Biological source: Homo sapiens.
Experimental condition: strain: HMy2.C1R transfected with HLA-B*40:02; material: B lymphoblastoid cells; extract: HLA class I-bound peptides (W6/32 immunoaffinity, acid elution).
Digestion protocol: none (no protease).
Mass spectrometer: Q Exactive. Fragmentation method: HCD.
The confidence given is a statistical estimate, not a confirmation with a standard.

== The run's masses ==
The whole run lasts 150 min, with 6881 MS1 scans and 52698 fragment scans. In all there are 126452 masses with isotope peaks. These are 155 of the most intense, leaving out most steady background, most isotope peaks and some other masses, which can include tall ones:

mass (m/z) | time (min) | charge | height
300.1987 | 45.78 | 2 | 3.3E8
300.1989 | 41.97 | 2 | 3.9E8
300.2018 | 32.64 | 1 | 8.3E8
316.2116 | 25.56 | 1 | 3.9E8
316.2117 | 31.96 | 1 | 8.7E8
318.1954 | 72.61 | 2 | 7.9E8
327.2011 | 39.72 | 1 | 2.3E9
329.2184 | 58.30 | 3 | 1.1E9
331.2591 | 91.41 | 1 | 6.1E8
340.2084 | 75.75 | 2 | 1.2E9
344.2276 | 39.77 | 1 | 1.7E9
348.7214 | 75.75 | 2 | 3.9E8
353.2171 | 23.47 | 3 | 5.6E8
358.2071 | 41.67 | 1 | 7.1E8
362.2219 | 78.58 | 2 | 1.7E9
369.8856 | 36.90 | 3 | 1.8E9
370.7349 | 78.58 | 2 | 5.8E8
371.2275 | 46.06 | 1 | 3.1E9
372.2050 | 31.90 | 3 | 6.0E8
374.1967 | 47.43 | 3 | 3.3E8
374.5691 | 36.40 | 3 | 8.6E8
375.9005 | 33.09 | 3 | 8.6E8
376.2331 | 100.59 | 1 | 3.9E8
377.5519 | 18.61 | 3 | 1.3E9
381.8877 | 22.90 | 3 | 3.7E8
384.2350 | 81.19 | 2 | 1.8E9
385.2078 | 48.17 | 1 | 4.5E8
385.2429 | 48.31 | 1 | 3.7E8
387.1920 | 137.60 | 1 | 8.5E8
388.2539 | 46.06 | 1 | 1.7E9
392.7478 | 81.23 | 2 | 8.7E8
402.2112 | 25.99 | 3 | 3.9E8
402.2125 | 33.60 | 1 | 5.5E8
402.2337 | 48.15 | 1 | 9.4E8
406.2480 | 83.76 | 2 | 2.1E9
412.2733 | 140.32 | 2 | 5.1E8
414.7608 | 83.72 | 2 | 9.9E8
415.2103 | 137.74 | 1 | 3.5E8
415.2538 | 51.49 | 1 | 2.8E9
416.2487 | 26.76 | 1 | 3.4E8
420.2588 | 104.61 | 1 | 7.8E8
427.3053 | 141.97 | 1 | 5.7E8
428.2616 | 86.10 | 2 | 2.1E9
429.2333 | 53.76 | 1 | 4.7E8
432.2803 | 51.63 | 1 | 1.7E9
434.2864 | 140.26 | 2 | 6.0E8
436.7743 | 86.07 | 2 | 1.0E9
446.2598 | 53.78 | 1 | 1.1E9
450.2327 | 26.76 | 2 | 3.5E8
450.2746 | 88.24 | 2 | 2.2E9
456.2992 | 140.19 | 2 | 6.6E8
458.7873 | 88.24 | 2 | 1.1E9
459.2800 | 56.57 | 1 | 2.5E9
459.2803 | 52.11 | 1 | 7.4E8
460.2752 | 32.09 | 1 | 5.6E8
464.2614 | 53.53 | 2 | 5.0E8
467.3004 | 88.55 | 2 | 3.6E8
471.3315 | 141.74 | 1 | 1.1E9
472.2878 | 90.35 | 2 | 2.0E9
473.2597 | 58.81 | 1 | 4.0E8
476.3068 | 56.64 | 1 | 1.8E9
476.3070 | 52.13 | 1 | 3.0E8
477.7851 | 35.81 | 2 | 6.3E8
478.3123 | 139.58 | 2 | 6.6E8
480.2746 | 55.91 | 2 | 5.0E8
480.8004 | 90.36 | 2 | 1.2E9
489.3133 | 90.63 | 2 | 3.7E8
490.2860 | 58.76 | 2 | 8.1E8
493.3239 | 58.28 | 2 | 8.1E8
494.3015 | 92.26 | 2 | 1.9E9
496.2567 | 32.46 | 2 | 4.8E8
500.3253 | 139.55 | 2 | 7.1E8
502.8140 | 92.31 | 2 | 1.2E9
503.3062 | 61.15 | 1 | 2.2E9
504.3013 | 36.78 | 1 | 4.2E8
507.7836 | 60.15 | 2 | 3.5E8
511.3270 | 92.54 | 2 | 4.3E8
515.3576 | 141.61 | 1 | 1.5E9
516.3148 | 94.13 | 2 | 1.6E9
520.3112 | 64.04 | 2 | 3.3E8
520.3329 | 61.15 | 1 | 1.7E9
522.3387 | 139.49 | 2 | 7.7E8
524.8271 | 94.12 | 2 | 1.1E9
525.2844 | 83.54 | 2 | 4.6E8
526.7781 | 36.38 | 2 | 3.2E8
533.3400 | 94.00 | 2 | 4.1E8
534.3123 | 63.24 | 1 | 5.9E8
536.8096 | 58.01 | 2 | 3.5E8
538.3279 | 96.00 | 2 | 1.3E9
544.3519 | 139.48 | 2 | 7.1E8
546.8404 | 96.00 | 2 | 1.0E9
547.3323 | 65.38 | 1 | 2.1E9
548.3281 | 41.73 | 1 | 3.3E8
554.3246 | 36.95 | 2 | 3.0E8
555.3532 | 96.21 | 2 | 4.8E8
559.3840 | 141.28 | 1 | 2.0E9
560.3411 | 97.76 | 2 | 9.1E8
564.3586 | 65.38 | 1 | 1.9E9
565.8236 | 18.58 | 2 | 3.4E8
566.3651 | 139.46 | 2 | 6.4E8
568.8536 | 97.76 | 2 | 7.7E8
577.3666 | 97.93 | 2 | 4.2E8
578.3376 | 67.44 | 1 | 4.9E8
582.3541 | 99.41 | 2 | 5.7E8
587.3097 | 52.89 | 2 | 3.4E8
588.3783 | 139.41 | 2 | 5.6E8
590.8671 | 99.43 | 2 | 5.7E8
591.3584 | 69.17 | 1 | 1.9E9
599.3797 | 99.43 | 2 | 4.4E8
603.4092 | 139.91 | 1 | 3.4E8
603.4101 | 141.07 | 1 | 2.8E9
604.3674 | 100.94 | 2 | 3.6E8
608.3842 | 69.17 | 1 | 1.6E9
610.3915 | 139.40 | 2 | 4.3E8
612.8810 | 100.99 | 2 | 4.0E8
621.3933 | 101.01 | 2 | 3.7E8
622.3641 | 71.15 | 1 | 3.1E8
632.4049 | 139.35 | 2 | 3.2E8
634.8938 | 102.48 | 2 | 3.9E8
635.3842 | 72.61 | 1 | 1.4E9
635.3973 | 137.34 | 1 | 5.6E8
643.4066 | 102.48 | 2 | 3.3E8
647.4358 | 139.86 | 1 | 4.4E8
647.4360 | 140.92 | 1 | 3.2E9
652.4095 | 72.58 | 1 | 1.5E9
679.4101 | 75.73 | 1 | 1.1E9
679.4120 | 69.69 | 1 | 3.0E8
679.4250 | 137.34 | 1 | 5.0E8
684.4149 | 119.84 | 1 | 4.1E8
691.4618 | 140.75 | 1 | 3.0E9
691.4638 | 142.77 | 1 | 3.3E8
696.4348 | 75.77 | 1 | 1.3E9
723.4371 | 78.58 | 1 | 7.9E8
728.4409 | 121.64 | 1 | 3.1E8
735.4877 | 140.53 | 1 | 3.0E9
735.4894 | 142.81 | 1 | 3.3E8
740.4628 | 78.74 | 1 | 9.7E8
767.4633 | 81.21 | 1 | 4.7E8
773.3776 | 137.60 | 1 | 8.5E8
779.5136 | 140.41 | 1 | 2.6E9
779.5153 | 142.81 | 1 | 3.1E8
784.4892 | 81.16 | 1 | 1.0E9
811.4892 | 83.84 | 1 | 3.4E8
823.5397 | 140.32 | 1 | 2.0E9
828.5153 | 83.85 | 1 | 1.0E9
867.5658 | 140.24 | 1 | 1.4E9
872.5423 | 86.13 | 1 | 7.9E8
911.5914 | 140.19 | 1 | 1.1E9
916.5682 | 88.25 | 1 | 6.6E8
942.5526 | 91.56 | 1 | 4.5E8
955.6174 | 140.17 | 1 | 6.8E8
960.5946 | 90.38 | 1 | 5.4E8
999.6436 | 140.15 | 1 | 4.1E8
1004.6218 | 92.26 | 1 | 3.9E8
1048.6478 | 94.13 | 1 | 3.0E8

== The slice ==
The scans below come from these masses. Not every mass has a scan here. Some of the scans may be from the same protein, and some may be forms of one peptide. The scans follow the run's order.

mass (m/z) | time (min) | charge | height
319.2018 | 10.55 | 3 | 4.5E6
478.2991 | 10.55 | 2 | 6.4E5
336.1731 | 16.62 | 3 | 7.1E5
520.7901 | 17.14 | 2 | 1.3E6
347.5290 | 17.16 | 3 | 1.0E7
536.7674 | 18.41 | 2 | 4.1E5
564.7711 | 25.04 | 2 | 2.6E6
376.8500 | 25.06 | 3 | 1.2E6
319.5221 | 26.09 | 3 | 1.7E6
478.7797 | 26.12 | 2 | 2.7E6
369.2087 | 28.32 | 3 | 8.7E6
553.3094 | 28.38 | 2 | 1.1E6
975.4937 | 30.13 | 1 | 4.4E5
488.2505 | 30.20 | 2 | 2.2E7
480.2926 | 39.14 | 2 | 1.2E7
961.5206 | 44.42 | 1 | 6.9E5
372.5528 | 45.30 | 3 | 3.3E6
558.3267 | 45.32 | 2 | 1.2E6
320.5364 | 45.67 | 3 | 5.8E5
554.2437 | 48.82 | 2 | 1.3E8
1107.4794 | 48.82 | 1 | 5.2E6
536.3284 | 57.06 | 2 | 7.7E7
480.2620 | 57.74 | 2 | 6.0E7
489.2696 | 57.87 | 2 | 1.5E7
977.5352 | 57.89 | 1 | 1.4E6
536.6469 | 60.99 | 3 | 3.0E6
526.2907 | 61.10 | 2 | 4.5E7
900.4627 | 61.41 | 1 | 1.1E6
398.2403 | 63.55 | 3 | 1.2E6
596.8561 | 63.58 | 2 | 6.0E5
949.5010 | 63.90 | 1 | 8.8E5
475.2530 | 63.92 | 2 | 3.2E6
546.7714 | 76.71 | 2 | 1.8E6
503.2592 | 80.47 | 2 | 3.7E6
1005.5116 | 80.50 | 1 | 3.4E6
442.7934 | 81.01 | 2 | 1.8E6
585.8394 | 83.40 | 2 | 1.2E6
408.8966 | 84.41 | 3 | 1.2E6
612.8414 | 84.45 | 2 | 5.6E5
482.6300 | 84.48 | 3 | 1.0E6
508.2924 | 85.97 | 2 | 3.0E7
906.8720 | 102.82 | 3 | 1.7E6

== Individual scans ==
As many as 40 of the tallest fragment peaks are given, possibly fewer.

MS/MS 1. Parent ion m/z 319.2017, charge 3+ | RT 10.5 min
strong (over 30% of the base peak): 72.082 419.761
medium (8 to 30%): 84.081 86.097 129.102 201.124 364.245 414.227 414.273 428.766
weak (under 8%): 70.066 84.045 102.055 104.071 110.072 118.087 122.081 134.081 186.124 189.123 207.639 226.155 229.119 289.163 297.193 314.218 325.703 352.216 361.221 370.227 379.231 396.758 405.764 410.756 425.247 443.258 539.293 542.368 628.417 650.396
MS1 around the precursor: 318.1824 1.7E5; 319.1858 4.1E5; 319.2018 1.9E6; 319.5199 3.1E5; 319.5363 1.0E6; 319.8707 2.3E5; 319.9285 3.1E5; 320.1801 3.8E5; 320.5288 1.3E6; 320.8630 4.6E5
Matched peaks: 72.082 imm. V, 419.761 b8^2+, 428.766 y8^2+, 84.081 imm. K-17, 364.245 y7^2+, 201.124 a2, 414.273 y4, 226.155 internal KP, 118.087 y1, 189.123 y2, 102.055 imm. E, 229.119 b2, 186.124 internal GK, 542.368 y5, 70.066 imm. P, 410.756 b8-18^2+, 84.045 imm. E-18, 443.258 internal EGKK, 297.193 internal PKA, 207.639 y4^2+, 314.218 internal GKK
Candidates:
1. VEGKKPKAV - 99%
From: PR domain zinc finger protein 2 (PRDM2, Q13029)

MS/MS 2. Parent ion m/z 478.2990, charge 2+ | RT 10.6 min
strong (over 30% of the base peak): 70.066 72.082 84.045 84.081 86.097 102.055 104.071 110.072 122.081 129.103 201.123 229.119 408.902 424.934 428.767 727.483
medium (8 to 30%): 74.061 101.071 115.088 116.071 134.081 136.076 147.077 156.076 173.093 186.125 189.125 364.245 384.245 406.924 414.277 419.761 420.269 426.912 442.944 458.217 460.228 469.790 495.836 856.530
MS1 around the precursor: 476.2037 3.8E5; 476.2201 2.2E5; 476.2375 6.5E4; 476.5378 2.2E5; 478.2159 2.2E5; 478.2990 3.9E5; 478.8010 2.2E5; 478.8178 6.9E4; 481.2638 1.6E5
The same neutral mass as scan 1, at another charge and at about the same time. The peaks in common include scan 1's b2, b8^2+, y2, y4, y7^2+ and y8^2+.
Matched peaks: 72.082 imm. V, 727.483 y7, 84.081 imm. K-17, 84.045 imm. E-18, 201.123 a2, 70.066 imm. P, 229.119 b2, 102.055 imm. E, 428.767 y8^2+, 364.245 y7^2+, 419.761 b8^2+, 414.277 y4, 189.125 y2, 856.530 y8, 384.245 b7^2+, 469.790 parent-17^2+
Candidates:
1. VEGKKPKAV - 98%
From: PR domain zinc finger protein 2 (PRDM2, Q13029)

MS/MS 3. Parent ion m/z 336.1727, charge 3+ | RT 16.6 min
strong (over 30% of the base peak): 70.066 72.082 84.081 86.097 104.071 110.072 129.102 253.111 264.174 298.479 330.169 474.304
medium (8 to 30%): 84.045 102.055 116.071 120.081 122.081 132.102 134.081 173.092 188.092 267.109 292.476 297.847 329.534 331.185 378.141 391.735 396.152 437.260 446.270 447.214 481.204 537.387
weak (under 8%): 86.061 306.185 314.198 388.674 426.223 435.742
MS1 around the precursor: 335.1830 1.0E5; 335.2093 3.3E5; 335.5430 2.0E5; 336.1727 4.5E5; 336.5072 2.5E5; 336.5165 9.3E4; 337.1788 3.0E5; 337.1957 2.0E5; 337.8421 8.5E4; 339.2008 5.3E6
Matched peaks: 86.097 imm. L/I, 110.072 imm. H, 72.082 imm. V, 474.304 y4, 330.169 parent-18^3+, 267.109 b2, 132.102 y1, 102.055 imm. E, 84.045 imm. E-18, 378.141 b3-18, 396.152 b3, 426.223 y7-18^2+, 306.185 y5^2+, 388.674 b6^2+
Candidates:
1. HEEHSRVL - 99%
From: Dynamin-binding protein (DNMBP, Q6XZF7)

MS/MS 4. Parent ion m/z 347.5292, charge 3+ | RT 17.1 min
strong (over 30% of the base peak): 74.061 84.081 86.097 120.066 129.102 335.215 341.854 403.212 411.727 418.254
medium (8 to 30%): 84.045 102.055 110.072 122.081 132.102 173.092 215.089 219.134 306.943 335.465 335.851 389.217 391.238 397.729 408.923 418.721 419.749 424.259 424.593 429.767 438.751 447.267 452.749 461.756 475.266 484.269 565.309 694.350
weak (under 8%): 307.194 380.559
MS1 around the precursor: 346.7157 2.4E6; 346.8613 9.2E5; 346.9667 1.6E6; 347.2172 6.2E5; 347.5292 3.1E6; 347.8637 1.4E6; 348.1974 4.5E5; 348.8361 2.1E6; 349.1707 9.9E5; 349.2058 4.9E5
Matched peaks: 86.097 imm. L/I, 84.081 imm. K-17, 120.066 y1, 403.212 b7-17^2+, 341.854 parent-17^3+, 74.061 imm. T, 411.727 b7^2+, 102.055 y1-18, 110.072 imm. H, 452.749 b8-17^2+, 219.134 y2, 84.045 imm. E-18
Candidates:
1. KEKGLEHVT - 90%
From: Transcription and mRNA export factor ENY2 (ENY2, Q9NPA8)

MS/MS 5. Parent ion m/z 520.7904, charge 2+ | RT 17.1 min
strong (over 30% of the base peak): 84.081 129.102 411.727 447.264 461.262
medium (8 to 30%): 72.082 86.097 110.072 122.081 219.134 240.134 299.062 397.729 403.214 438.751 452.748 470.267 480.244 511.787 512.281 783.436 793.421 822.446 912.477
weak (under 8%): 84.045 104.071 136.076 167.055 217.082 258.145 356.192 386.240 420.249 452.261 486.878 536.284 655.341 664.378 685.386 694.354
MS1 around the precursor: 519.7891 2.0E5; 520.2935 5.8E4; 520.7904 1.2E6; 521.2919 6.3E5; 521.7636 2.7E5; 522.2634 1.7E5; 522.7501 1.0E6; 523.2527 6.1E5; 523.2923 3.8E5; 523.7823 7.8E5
Matched peaks: 461.262 b8^2+, 411.727 b7^2+, 84.081 imm. K-17, 822.446 b7, 452.748 b8-17^2+, 72.082 imm. V, 512.281 parent-17^2+, 240.134 b2-18, 783.436 y7, 110.072 imm. H, 511.787 parent-18^2+, 219.134 y2, 403.214 b7-17^2+, 912.477 y8, 86.097 imm. L/I, 655.341 y6, 356.192 y3, 258.145 b2, 84.045 imm. E-18, 685.386 b6, 452.261 b8-18^2+, 386.240 b3
Candidates:
1. KEKGLEHVT - 99%
From: Transcription and mRNA export factor ENY2 (ENY2, Q9NPA8)

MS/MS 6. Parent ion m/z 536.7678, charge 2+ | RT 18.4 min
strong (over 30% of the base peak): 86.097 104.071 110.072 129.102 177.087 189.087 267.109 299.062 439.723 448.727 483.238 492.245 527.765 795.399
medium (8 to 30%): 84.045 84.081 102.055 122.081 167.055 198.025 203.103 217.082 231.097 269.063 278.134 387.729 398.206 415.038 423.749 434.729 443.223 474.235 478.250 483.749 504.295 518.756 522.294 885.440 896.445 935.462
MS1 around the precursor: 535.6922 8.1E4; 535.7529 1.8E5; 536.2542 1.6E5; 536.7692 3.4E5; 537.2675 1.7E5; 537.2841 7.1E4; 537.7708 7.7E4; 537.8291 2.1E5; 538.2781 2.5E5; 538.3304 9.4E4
Matched peaks: 110.072 imm. H, 177.087 y2, 189.087 internal TS, 448.727 b8^2+, 439.723 b8-18^2+, 527.765 parent-18^2+, 795.399 b7, 86.097 imm. L/I, 492.245 b9^2+, 267.109 b2, 483.238 b9-18^2+, 84.081 imm. K-17, 278.134 y3, 102.055 imm. E, 203.103 internal ET-28, 231.097 internal ET, 935.462 y9, 84.045 imm. E-18, 896.445 b8, 398.206 b7^2+
Candidates:
1. HEKTLGETSA - 99%
From: Telomere-associated protein RIF1 (RIF1, Q5UIP0)

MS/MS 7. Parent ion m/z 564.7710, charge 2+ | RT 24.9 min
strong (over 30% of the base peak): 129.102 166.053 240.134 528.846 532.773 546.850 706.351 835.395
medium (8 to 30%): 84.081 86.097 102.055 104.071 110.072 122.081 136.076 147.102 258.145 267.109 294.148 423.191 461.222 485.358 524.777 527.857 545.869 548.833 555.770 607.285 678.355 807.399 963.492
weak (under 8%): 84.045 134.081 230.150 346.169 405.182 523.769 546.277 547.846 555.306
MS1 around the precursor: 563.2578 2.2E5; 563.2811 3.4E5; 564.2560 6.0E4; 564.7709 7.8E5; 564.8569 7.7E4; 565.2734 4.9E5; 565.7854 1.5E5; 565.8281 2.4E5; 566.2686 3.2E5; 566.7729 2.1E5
Matched peaks: 835.395 b7, 532.773 parent-64^2+, 706.351 b6, 166.053 y1, 963.492 b8, 294.148 y2, 84.081 imm. K-17, 555.770 parent-18^2+, 607.285 b5, 678.355 a6, 807.399 a7, 102.055 imm. E, 423.191 y3, 84.045 imm. E-18, 230.150 y2-64, 405.182 y3-18
Candidates:
1. RESSFVEKM(+15.99) - 99%
From: NADPH--cytochrome P450 reductase (POR, P16435)

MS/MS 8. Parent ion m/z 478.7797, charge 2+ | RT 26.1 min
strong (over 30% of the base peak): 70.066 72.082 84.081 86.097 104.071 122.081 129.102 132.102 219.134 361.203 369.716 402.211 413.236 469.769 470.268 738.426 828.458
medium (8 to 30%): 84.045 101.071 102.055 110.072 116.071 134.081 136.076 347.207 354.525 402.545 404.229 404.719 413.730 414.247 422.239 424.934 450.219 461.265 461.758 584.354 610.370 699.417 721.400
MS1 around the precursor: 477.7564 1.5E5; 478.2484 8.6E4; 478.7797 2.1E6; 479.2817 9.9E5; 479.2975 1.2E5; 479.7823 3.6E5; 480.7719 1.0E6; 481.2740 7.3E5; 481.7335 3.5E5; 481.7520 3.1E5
Matched peaks: 470.268 parent-17^2+, 84.081 imm. K-17, 219.134 y2, 86.097 imm. L/I, 738.426 b6, 413.236 b7^2+, 132.102 y1, 369.716 b6^2+, 361.203 b6-17^2+, 70.066 imm. P, 828.458 y7, 72.082 imm. V, 404.719 b7-17^2+, 610.370 b5, 414.247 b3, 101.071 imm. Q, 699.417 y6, 721.400 b6-17, 102.055 imm. E, 84.045 imm. E-18, 404.229 b7-18^2+
Candidates:
1. KERPVQSL - 99%
From: Periphilin-1 (PPHLN1, Q8NEY8)

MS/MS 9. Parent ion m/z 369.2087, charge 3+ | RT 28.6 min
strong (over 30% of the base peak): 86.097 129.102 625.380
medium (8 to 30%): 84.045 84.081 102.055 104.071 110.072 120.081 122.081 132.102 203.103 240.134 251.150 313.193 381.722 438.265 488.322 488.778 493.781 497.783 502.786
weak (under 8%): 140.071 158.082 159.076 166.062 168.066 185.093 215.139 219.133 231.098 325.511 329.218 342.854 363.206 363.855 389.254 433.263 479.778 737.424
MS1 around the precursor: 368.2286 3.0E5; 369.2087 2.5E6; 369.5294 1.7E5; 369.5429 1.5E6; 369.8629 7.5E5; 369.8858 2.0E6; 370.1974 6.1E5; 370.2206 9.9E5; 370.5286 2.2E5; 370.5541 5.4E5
Matched peaks: 86.097 imm. L/I, 625.380 y5, 381.722 y6^2+, 110.072 imm. H, 84.045 imm. E-18, 203.103 a2, 438.265 y7^2+, 132.102 y1, 493.781 y8-18^2+, 502.786 y8^2+, 251.150 internal LH, 488.322 y4, 313.193 y5^2+, 102.055 imm. E, 363.206 parent-18^3+, 215.139 y2-18, 231.098 b2, 389.254 y3
Candidates:
1. TELHHVRTL - 99%
From: Rho guanine nucleotide exchange factor 2 (ARHGEF2, Q92974)

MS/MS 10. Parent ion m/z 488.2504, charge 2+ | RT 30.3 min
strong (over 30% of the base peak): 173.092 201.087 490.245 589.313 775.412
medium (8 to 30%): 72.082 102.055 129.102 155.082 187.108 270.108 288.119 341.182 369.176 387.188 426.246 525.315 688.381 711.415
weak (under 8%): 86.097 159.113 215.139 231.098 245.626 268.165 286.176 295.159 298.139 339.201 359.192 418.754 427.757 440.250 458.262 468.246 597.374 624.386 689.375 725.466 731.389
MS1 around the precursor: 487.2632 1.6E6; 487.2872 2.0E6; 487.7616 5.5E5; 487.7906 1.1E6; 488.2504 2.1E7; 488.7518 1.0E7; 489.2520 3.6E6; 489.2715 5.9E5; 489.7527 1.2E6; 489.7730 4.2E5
Matched peaks: 490.245 y4, 589.313 y5, 775.412 y7, 173.092 a2, 201.087 b2, 426.246 y4-64, 369.176 b4-18, 270.108 b3-18, 72.082 imm. V, 711.415 y7-64, 288.119 b3, 187.108 internal SV, 688.381 y6, 387.188 b4, 525.315 y5-64, 102.055 imm. E, 245.626 y4^2+, 159.113 internal SV-28, 359.192 a4, 286.176 internal SVV, 295.159 y5^2+, 624.386 y6-64, 468.246 b5-18, 268.165 internal VPA
Candidates:
1. AESVVPARM(+15.99) - 99%
From: Diphosphomevalonate decarboxylase (MVD, P53602)

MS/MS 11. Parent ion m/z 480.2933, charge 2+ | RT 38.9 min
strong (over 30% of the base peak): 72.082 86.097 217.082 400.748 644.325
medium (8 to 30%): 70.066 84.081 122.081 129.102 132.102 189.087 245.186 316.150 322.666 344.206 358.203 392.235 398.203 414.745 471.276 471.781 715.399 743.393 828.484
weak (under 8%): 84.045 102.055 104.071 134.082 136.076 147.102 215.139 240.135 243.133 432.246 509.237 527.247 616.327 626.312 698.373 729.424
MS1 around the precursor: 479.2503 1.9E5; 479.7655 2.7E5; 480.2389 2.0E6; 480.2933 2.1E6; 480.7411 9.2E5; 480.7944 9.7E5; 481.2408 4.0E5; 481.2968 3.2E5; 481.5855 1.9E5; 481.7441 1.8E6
Matched peaks: 86.097 imm. L/I, 132.102 y1, 715.399 b7, 84.081 imm. K-17, 245.186 y2, 414.745 b8^2+, 828.484 b8, 358.203 b7^2+, 471.781 parent-17^2+, 102.055 imm. E, 698.373 b7-17, 84.045 imm. E-18, 240.135 b2-18
Candidates:
1. KELSLGSLL - 75%
From: Protein O-mannosyl-transferase TMEM260 (TMEM260, Q9NX78), if the peptide is right

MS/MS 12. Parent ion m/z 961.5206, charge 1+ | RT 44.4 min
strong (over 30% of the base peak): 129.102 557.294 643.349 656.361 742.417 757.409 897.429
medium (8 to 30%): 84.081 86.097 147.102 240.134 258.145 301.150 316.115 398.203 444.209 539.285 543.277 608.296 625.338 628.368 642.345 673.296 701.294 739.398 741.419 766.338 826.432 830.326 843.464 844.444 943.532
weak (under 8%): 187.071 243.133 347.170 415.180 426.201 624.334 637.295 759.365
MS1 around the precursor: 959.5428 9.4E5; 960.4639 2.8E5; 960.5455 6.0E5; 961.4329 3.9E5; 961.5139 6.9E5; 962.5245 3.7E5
Matched peaks: 656.361 b6, 557.294 b5, 757.409 b7, 444.209 b4, 844.444 b8, 84.081 imm. K-17, 539.285 b5-18, 240.134 internal EK-18, 258.145 internal EK, 86.097 imm. L/I, 739.398 b7-18, 628.368 a6, 826.432 b8-18, 316.115 b3, 426.201 b4-18, 187.071 b2
Candidates:
1. GEEKIVTSV - 99%
From: Biorientation of chromosomes in cell division protein 1-like 1 (BOD1L1, Q8NFC6)

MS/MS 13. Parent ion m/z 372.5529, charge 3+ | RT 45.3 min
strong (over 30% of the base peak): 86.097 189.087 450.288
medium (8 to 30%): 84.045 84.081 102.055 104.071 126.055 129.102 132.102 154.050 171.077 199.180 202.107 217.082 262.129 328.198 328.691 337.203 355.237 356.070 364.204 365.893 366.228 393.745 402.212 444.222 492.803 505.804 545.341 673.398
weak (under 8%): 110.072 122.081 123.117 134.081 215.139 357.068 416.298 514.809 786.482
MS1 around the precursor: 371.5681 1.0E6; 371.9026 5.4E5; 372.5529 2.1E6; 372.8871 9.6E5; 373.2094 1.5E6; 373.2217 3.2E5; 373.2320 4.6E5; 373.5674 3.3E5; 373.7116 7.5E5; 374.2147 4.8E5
Matched peaks: 86.097 imm. L/I, 189.087 a2, 450.288 y7^2+, 393.745 y6^2+, 84.081 imm. K-17, 673.398 y5, 132.102 y1, 217.082 b2, 328.198 y5-18^2+, 545.341 y4, 84.045 imm. E-18, 505.804 y8-18^2+, 355.237 internal LLQ, 102.055 imm. E, 328.691 y5-17^2+, 337.203 y5^2+, 514.809 y8^2+, 416.298 y3, 786.482 y6
Candidates:
1. SELLQEKRL - 99%
From: snRNA-activating protein complex subunit 4 (SNAPC4, Q5SXM2)

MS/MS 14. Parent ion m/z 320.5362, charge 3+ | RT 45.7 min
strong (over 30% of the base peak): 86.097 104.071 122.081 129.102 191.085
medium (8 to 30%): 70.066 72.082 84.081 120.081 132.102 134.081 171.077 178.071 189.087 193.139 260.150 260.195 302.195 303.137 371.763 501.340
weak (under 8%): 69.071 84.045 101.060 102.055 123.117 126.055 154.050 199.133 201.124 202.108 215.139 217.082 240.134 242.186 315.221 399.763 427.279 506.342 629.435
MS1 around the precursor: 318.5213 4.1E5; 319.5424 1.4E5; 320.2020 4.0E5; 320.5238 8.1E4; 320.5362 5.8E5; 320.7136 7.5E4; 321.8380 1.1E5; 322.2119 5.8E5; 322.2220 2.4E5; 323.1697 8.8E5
Matched peaks: none made
Candidates: unidentified

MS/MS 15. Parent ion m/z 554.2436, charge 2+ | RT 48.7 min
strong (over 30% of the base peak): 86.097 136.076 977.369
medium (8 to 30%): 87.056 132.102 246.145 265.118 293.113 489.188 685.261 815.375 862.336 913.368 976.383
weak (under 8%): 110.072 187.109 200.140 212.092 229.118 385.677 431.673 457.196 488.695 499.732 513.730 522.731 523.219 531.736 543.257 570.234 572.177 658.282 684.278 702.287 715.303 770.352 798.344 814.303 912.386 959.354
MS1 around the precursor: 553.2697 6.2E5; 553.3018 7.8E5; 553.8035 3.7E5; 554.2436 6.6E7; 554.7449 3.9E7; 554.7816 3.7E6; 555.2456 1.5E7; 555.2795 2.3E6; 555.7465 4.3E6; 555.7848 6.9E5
Matched peaks: 86.097 imm. L/I, 136.076 imm. Y, 265.118 a2, 293.113 b2, 862.336 b7, 976.383 b8, 685.261 y6-17, 132.102 y1, 87.056 imm. N, 246.145 y2, 815.375 y7, 715.303 b6, 229.118 y2-17, 543.257 b4, 431.673 b7^2+, 798.344 y7-17, 110.072 imm. H, 658.282 b5, 912.386 b8-64, 684.278 y6-18, 488.695 b8^2+, 702.287 y6, 959.354 b8-17
Candidates:
1. YEIHDGM(+15.99)NL - 99%
From: Ubiquitin-like protein 5 (UBL5, Q9BZL1)

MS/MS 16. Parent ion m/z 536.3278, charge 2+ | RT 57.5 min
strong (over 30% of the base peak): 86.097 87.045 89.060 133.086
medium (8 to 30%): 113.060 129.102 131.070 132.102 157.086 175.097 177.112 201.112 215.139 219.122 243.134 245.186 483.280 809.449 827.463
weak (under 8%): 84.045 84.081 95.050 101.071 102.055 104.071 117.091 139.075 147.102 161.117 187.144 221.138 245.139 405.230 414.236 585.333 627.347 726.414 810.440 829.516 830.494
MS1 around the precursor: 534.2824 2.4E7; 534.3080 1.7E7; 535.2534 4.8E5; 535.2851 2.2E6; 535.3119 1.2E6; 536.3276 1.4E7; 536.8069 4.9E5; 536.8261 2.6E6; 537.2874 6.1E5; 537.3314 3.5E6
Matched peaks: 86.097 imm. L/I, 215.139 a2, 132.102 y1, 243.134 b2, 245.186 y2, 809.449 b7-18, 827.463 b7, 405.230 b7-18^2+, 829.516 y7, 810.440 b7-17, 84.081 imm. K-17, 726.414 b6, 414.236 b7^2+, 102.055 imm. E, 627.347 b5, 84.045 imm. E-18, 101.071 imm. Q
Candidates:
1. LEKQQVTIL - 90%
From: Syntaxin-4 (STX4, Q12846)

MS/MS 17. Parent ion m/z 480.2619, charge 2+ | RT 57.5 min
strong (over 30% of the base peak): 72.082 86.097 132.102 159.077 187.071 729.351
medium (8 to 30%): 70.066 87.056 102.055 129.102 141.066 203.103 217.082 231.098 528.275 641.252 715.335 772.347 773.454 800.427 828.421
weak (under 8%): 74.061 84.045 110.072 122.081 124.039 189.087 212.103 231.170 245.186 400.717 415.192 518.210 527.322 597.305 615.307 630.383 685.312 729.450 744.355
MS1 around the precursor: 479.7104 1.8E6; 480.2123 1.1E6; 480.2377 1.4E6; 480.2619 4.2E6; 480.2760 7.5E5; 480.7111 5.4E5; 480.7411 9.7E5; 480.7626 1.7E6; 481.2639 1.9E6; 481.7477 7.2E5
Matched peaks: 86.097 imm. L/I, 132.102 y1, 828.421 b8, 231.098 b2, 715.335 b7, 800.427 a8, 203.103 a2, 102.055 imm. E, 84.045 imm. E-18, 74.061 a1, 245.186 y2
Candidates:
1. TEAARDAIL - 45%
2. GEDVRSALL - 15%
Another sequence also explains some of the peaks.

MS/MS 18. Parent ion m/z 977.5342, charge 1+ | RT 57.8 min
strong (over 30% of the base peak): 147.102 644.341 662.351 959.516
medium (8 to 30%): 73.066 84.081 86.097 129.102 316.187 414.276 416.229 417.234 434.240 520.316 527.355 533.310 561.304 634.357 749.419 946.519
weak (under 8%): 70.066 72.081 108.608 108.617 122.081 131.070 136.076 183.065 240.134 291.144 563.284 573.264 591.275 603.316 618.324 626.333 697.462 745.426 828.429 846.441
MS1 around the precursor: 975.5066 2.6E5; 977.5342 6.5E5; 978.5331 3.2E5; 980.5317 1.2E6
Matched peaks: 662.351 b6, 644.341 b6-18, 959.516 parent-18, 749.419 y7, 316.187 y3, 434.240 internal KGFT, 561.304 b5, 417.234 y4, 84.081 imm. K-17, 634.357 a6, 86.097 imm. L/I, 533.310 a5, 72.081 imm. V, 846.441 b8, 603.316 y6-18, 70.066 imm. P, 828.429 b8-18
Candidates:
1. VEKGFTPSL - 99%
From: Long-chain-fatty-acid--CoA ligase 5 (ACSL5, Q9ULC5)

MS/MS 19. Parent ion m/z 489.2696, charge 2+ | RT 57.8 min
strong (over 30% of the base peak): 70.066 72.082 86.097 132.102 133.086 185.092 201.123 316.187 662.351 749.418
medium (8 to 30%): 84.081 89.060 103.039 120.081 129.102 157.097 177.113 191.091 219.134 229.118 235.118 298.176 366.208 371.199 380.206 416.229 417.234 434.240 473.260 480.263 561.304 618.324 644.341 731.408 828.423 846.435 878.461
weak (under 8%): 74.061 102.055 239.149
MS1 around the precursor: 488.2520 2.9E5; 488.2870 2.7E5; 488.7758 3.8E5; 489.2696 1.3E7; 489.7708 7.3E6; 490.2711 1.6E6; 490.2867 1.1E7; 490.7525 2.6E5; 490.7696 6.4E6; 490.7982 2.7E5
The same neutral mass as scan 18, in a different charge state and at about the same time. The peaks in common include that scan's b5, b6, b8, y3, y4 and y7.
Matched peaks: 86.097 imm. L/I, 72.082 imm. V, 70.066 imm. P, 316.187 y3, 132.102 y1, 662.351 b6, 201.123 a2, 749.418 y7, 185.092 internal PS, 229.118 b2, 219.134 y2, 84.081 imm. K-17, 644.341 b6-18, 417.234 y4, 434.240 internal KGFT, 878.461 y8, 846.435 b8, 298.176 y3-18, 828.423 b8-18, 366.208 y7-18^2+, 561.304 b5, 120.081 imm. F, 731.408 y7-18, 157.097 internal PS-28, 371.199 b7-18^2+, 380.206 b7^2+, 480.263 parent-18^2+, 102.055 imm. E, 74.061 imm. T
Candidates:
1. VEKGFTPSL - 99%
From: Long-chain-fatty-acid--CoA ligase 5 (ACSL5, Q9ULC5)

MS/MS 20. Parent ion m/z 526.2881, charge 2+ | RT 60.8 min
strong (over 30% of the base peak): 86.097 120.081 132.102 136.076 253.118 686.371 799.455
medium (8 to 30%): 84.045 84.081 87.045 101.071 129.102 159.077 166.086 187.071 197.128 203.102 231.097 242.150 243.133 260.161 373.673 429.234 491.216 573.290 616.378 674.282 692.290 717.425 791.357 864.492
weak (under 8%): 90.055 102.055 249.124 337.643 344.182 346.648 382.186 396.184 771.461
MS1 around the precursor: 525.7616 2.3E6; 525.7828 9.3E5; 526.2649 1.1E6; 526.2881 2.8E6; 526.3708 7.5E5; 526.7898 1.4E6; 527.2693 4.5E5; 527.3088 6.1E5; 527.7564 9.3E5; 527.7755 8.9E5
Matched peaks: 136.076 imm. Y, 86.097 imm. L/I, 253.118 y2, 799.455 b7, 686.371 b6, 84.045 imm. E-18, 84.081 imm. K-17, 429.234 internal SEVL, 573.290 b5, 771.461 a7, 102.055 imm. E, 90.055 y1
Candidates:
1. KESEVLIYA - 98%
From: GPI alpha-1,4-mannosyltransferase I, stabilizing subunit (PIGX, Q8TBF5)
Another precursor seems to contribute: TEIM(+15.99)SNVQL, charge 2, m/z 525.76; its peaks: 132.102 y1, 231.097 b2, 260.161 y2, 344.182 b3, 491.216 b4, 692.290 b6, 791.357 b7

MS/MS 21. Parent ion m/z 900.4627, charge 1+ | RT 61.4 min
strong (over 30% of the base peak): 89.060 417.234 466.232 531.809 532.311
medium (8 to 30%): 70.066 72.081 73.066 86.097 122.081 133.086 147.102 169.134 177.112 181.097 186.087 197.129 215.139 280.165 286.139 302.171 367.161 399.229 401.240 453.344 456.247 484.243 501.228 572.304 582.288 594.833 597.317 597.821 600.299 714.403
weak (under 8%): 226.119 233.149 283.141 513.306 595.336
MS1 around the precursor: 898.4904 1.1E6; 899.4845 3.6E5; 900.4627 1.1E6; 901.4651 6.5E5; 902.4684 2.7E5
Matched peaks: 417.234 y4, 466.232 b5-18, 484.243 b5, 367.161 b4-18, 714.403 y7, 70.066 imm. P, 302.171 y3-18, 286.139 internal PST, 86.097 imm. L/I, 72.081 imm. V, 215.139 y2-18, 456.247 a5, 399.229 y4-18, 233.149 y2
Candidates:
1. GEPTVPSTL - 90%
From: Hydroxyacylglutathione hydrolase, mitochondrial (HAGH, Q16775)

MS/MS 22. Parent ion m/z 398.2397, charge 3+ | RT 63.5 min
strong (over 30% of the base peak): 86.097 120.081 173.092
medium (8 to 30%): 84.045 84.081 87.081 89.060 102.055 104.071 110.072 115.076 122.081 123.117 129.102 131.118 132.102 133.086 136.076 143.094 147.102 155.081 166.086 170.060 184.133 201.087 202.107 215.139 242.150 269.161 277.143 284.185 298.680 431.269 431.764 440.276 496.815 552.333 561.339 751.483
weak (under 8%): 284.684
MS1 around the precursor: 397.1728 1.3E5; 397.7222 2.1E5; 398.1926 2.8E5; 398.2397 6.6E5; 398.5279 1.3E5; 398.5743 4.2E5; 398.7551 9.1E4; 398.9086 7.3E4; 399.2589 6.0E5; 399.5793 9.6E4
Matched peaks: 86.097 imm. L/I, 173.092 a2, 102.055 imm. E, 110.072 imm. H, 496.815 y8^2+, 201.087 b2, 132.102 y1, 431.764 y7-17^2+, 269.161 y2, 84.045 imm. E-18, 84.081 imm. K-17, 751.483 y6, 552.333 y9-18^2+, 561.339 y9^2+, 440.276 y7^2+
Candidates:
1. AEIQQKILHL - 99%
From: Dipeptidyl peptidase 1 (CTSC, P53634)

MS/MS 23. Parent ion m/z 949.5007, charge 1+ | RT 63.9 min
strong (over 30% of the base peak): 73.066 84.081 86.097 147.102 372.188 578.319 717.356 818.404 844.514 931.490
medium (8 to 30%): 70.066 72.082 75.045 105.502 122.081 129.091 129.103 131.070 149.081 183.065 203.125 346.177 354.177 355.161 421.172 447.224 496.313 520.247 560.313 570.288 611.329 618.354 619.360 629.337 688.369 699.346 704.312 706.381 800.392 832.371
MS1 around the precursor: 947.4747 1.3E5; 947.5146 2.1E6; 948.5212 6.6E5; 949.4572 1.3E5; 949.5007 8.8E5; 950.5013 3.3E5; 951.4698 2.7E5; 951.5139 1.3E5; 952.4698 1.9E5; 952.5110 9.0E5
Matched peaks: 578.319 y5, 717.356 b6, 818.404 b7, 84.081 imm. K-17, 372.188 b3, 86.097 imm. L/I, 931.490 parent-18, 706.381 y6, 800.392 b7-18, 699.346 b6-18, 570.288 b5, 70.066 imm. P, 688.369 y6-18, 447.224 internal PTFT, 346.177 internal PTF, 560.313 y5-18
Candidates:
1. KDQPTFTL - 99%
From: Akirin-1 (AKIRIN1, Q9H9L7)

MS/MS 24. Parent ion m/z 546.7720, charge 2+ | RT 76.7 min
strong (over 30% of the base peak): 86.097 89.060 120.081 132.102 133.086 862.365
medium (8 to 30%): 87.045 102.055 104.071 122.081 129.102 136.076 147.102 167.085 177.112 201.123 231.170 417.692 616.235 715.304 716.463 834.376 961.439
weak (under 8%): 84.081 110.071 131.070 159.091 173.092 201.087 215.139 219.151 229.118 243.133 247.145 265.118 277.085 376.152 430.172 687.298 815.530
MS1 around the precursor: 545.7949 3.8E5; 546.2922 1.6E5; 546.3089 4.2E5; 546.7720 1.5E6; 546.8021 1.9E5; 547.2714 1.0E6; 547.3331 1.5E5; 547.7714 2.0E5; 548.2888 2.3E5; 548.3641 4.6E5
Matched peaks: 86.097 imm. L/I, 132.102 y1, 862.365 b7, 120.081 imm. F, 715.304 b6, 136.076 imm. Y, 231.170 y2, 961.439 b8, 616.235 b5, 201.123 internal EV-28, 834.376 a7, 102.055 imm. E, 229.118 internal EV, 110.071 imm. H, 219.151 internal VF-28, 265.118 a2, 247.145 internal VF, 430.172 b3
Candidates:
1. YEHGEVFVL - 99%
From: CTP synthase 1 (CTPS1, P17812) (or a close relative)

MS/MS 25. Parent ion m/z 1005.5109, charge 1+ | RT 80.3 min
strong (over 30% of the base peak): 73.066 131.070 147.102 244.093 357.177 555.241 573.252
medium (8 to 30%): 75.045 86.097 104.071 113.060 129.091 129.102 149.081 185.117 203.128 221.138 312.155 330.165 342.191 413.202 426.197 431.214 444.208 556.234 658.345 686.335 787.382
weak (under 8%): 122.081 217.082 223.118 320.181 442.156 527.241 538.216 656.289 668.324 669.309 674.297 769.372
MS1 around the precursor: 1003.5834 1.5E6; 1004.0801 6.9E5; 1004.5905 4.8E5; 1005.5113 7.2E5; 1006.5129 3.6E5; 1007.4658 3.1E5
Matched peaks: 357.177 b3, 555.241 b5-18, 244.093 b2, 573.252 b5, 86.097 imm. L/I, 686.335 b6, 330.165 internal EIS, 444.208 b4, 431.214 internal SEIT, 426.197 b4-18, 312.155 internal EIS-18, 787.382 b7, 658.345 a6, 668.324 b6-18, 320.181 y3, 769.372 b7-18, 669.309 b6-17
Candidates:
1. NEISEITSI - 99%
From: Histone acetyltransferase KAT5 (KAT5, Q92993)

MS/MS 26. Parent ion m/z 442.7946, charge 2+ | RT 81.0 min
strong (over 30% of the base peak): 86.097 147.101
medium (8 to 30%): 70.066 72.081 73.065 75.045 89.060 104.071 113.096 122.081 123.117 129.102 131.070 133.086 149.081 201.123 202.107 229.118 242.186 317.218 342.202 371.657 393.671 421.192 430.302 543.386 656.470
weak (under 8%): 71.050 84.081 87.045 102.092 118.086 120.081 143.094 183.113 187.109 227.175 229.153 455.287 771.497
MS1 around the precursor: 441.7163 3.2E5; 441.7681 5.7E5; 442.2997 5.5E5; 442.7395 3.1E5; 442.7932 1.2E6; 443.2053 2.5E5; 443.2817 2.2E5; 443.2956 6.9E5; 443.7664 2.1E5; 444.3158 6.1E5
Matched peaks: 86.097 imm. L/I, 229.118 b2, 342.202 b3, 201.123 a2, 317.218 y3, 430.302 y4, 543.386 y5, 656.470 y6, 771.497 y7, 84.081 imm. K-17, 187.109 y2-17, 455.287 b4
Candidates:
1. IDIILLKG - 55%
2. IDILLKAV - 35%
Another sequence also explains some of the peaks.

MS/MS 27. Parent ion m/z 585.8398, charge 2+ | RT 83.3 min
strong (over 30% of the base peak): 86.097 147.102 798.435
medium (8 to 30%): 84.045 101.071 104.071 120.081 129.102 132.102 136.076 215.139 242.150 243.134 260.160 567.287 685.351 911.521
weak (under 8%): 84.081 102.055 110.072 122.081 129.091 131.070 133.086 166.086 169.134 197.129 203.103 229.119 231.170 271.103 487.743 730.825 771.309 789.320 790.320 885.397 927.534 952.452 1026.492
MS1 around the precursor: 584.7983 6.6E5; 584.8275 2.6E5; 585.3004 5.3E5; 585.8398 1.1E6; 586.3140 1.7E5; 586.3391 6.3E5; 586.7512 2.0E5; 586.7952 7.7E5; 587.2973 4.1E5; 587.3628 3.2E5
Matched peaks: 86.097 imm. L/I, 798.435 b7, 242.150 y2-18, 243.134 y2-17, 132.102 y1, 685.351 b6, 911.521 b8, 101.071 imm. Q, 260.160 y2, 84.045 imm. E-18, 84.081 imm. K-17, 102.055 imm. E, 229.119 internal DI
Candidates:
1. KEAQDIILQL - 90%
From: Shugoshin 1 (SGO1, Q5FBB7)

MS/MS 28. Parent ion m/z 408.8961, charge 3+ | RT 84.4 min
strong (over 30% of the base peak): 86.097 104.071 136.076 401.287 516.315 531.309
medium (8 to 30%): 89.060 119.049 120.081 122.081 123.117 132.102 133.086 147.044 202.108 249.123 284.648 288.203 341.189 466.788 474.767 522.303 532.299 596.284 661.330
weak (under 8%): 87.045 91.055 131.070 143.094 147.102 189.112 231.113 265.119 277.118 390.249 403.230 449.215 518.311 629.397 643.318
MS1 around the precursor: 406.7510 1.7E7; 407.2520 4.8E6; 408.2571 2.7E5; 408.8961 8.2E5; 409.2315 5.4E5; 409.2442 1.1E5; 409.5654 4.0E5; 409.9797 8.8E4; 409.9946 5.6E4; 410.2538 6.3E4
Matched peaks: 136.076 imm. Y, 401.287 y3, 531.309 y8^2+, 86.097 imm. L/I, 516.315 y4, 288.203 y2, 466.788 y7^2+, 132.102 y1, 522.303 y8-18^2+, 120.081 imm. F, 596.284 b4, 449.215 b3, 265.119 a2, 629.397 y5
Candidates:
1. YERFLDIRL - 99%
From: CTP synthase 1 (CTPS1, P17812)

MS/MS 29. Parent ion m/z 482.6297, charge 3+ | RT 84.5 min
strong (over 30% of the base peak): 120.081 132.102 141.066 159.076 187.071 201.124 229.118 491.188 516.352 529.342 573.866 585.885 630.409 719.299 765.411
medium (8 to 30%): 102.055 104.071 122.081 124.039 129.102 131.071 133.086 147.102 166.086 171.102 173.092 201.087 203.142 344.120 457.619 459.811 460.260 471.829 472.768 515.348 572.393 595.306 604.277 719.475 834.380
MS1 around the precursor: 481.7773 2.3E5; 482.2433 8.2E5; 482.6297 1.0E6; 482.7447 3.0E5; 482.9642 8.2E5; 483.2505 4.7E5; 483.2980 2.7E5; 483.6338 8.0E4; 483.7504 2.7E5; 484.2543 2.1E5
Matched peaks: 630.409 y11^2+, 159.076 a2, 573.866 y10^2+, 187.071 b2, 120.081 imm. F, 516.352 y9^2+, 102.055 imm. E, 459.811 y8^2+, 719.475 y6, 203.142 y2
Candidates:
1. GEIDLAKLKKFIA - 99%
From: DNA replication licensing factor MCM5 (MCM5, P33992)

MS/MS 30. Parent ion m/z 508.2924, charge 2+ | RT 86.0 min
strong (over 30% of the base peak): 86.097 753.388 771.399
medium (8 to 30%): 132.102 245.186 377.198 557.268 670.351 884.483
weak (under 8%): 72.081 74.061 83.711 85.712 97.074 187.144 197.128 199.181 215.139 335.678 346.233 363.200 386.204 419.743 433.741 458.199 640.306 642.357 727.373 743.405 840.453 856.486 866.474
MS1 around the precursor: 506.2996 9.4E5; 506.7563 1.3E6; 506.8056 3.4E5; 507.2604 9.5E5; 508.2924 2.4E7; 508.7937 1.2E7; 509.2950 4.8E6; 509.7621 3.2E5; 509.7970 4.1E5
Matched peaks: 86.097 imm. L/I, 753.388 b7-18, 771.399 b7, 670.351 b6, 245.186 y2, 132.102 y1, 377.198 b7-18^2+, 884.483 b8, 557.268 b5, 215.139 internal IT, 187.144 internal IT-28, 74.061 imm. T, 458.199 b4, 386.204 b7^2+, 856.486 a8, 743.405 a7, 197.128 internal IT-18, 642.357 a6, 72.081 imm. V, 866.474 b8-18, 346.233 y3, 335.678 b6^2+, 433.741 b8-18^2+
Candidates:
1. REGDVITII - 50%
2. REGDVLTLL - 50%
These differ only by I and L, which have the same mass.
From: Dynamin-binding protein (DNMBP, Q6XZF7) (or a close relative)

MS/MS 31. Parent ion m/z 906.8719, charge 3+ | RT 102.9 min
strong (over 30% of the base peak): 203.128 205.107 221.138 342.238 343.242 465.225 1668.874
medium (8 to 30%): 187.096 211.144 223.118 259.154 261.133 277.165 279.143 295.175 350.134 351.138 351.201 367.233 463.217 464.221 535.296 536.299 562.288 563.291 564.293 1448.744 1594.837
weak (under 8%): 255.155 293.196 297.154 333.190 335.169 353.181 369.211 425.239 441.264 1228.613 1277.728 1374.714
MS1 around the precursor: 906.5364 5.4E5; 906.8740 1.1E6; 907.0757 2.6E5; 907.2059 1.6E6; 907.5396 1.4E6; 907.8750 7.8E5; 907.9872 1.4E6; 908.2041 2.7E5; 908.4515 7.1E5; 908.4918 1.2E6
Matched peaks: none made
Candidates: no peptide assigned

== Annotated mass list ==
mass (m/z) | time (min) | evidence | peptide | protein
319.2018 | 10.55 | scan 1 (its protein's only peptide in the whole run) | VEGKKPKAV | PRDM2 (rests on one peptide)
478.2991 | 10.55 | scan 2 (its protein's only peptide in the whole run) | VEGKKPKAV | PRDM2 (rests on one peptide)
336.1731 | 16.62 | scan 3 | HEEHSRVL | DNMBP
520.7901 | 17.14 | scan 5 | KEKGLEHVT | ENY2
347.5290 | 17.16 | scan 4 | KEKGLEHVT | ENY2
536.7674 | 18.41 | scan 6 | HEKTLGETSA | RIF1
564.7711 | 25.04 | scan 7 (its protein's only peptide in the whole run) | RESSFVEKM(+15.99) | POR (rests on one peptide)
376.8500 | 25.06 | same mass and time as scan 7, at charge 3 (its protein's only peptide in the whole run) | RESSFVEKM(+15.99) | POR (rests on one peptide)
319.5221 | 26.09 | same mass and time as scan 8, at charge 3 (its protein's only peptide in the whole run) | KERPVQSL | PPHLN1 (rests on one peptide)
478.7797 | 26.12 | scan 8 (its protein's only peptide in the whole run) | KERPVQSL | PPHLN1 (rests on one peptide)
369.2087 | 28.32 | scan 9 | TELHHVRTL | ARHGEF2
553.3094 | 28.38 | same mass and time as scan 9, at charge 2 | TELHHVRTL | ARHGEF2
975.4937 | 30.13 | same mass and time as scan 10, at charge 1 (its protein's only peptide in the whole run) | AESVVPARM(+15.99) | MVD (rests on one peptide)
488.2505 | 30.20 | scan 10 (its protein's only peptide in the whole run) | AESVVPARM(+15.99) | MVD (rests on one peptide)
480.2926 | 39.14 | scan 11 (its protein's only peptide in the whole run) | KELSLGSLL (uncertain) | TMEM260, if the peptide is right (rests on one peptide)
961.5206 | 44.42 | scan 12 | GEEKIVTSV | BOD1L1
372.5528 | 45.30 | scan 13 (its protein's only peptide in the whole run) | SELLQEKRL | SNAPC4 (rests on one peptide)
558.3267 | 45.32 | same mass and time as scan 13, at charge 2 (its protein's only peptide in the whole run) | SELLQEKRL | SNAPC4 (rests on one peptide)
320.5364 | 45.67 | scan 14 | no label | -
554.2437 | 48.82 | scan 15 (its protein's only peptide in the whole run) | YEIHDGM(+15.99)NL | UBL5 (rests on one peptide)
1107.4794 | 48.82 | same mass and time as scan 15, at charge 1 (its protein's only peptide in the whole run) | YEIHDGM(+15.99)NL | UBL5 (rests on one peptide)
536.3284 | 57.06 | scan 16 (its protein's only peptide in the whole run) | LEKQQVTIL | STX4 (rests on one peptide)
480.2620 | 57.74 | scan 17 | TEAARDAIL (only a guess) | -
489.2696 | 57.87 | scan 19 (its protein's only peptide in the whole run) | VEKGFTPSL | ACSL5 (rests on one peptide)
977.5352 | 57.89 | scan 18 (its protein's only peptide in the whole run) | VEKGFTPSL | ACSL5 (rests on one peptide)
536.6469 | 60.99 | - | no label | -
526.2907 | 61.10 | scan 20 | KESEVLIYA | PIGX
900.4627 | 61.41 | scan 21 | GEPTVPSTL | HAGH
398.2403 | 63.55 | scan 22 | AEIQQKILHL | CTSC
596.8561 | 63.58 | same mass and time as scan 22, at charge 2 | AEIQQKILHL | CTSC
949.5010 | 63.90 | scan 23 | KDQPTFTL | AKIRIN1
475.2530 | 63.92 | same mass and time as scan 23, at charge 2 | KDQPTFTL | AKIRIN1
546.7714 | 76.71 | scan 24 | YEHGEVFVL | CTPS1 (or a close relative)
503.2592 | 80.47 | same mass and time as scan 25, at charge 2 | NEISEITSI | KAT5
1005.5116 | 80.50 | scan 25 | NEISEITSI | KAT5
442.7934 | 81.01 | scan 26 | IDIILLKG (uncertain) | -
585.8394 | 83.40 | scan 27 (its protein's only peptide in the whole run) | KEAQDIILQL | SGO1 (rests on one peptide)
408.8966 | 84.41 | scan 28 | YERFLDIRL | CTPS1
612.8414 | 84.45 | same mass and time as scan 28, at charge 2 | YERFLDIRL | CTPS1
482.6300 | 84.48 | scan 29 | GEIDLAKLKKFIA | MCM5
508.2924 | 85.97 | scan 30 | REGDVITII (I or L uncertain) | DNMBP (or a close relative)
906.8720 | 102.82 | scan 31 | no label | -

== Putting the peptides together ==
- Scans 3 and 30: 2 peptides of Dynamin-binding protein (DNMBP, Q6XZF7). These scans cover residues 167-175 and 1222-1229 of its 1577 residues. 1 of the peptides could also come from a close relative.
- Scans 24 and 28: 2 peptides of CTP synthase 1 (CTPS1, P17812). These scans cover residues 53-61 and 74-82 of its 591 residues. 1 of the peptides could also come from a close relative.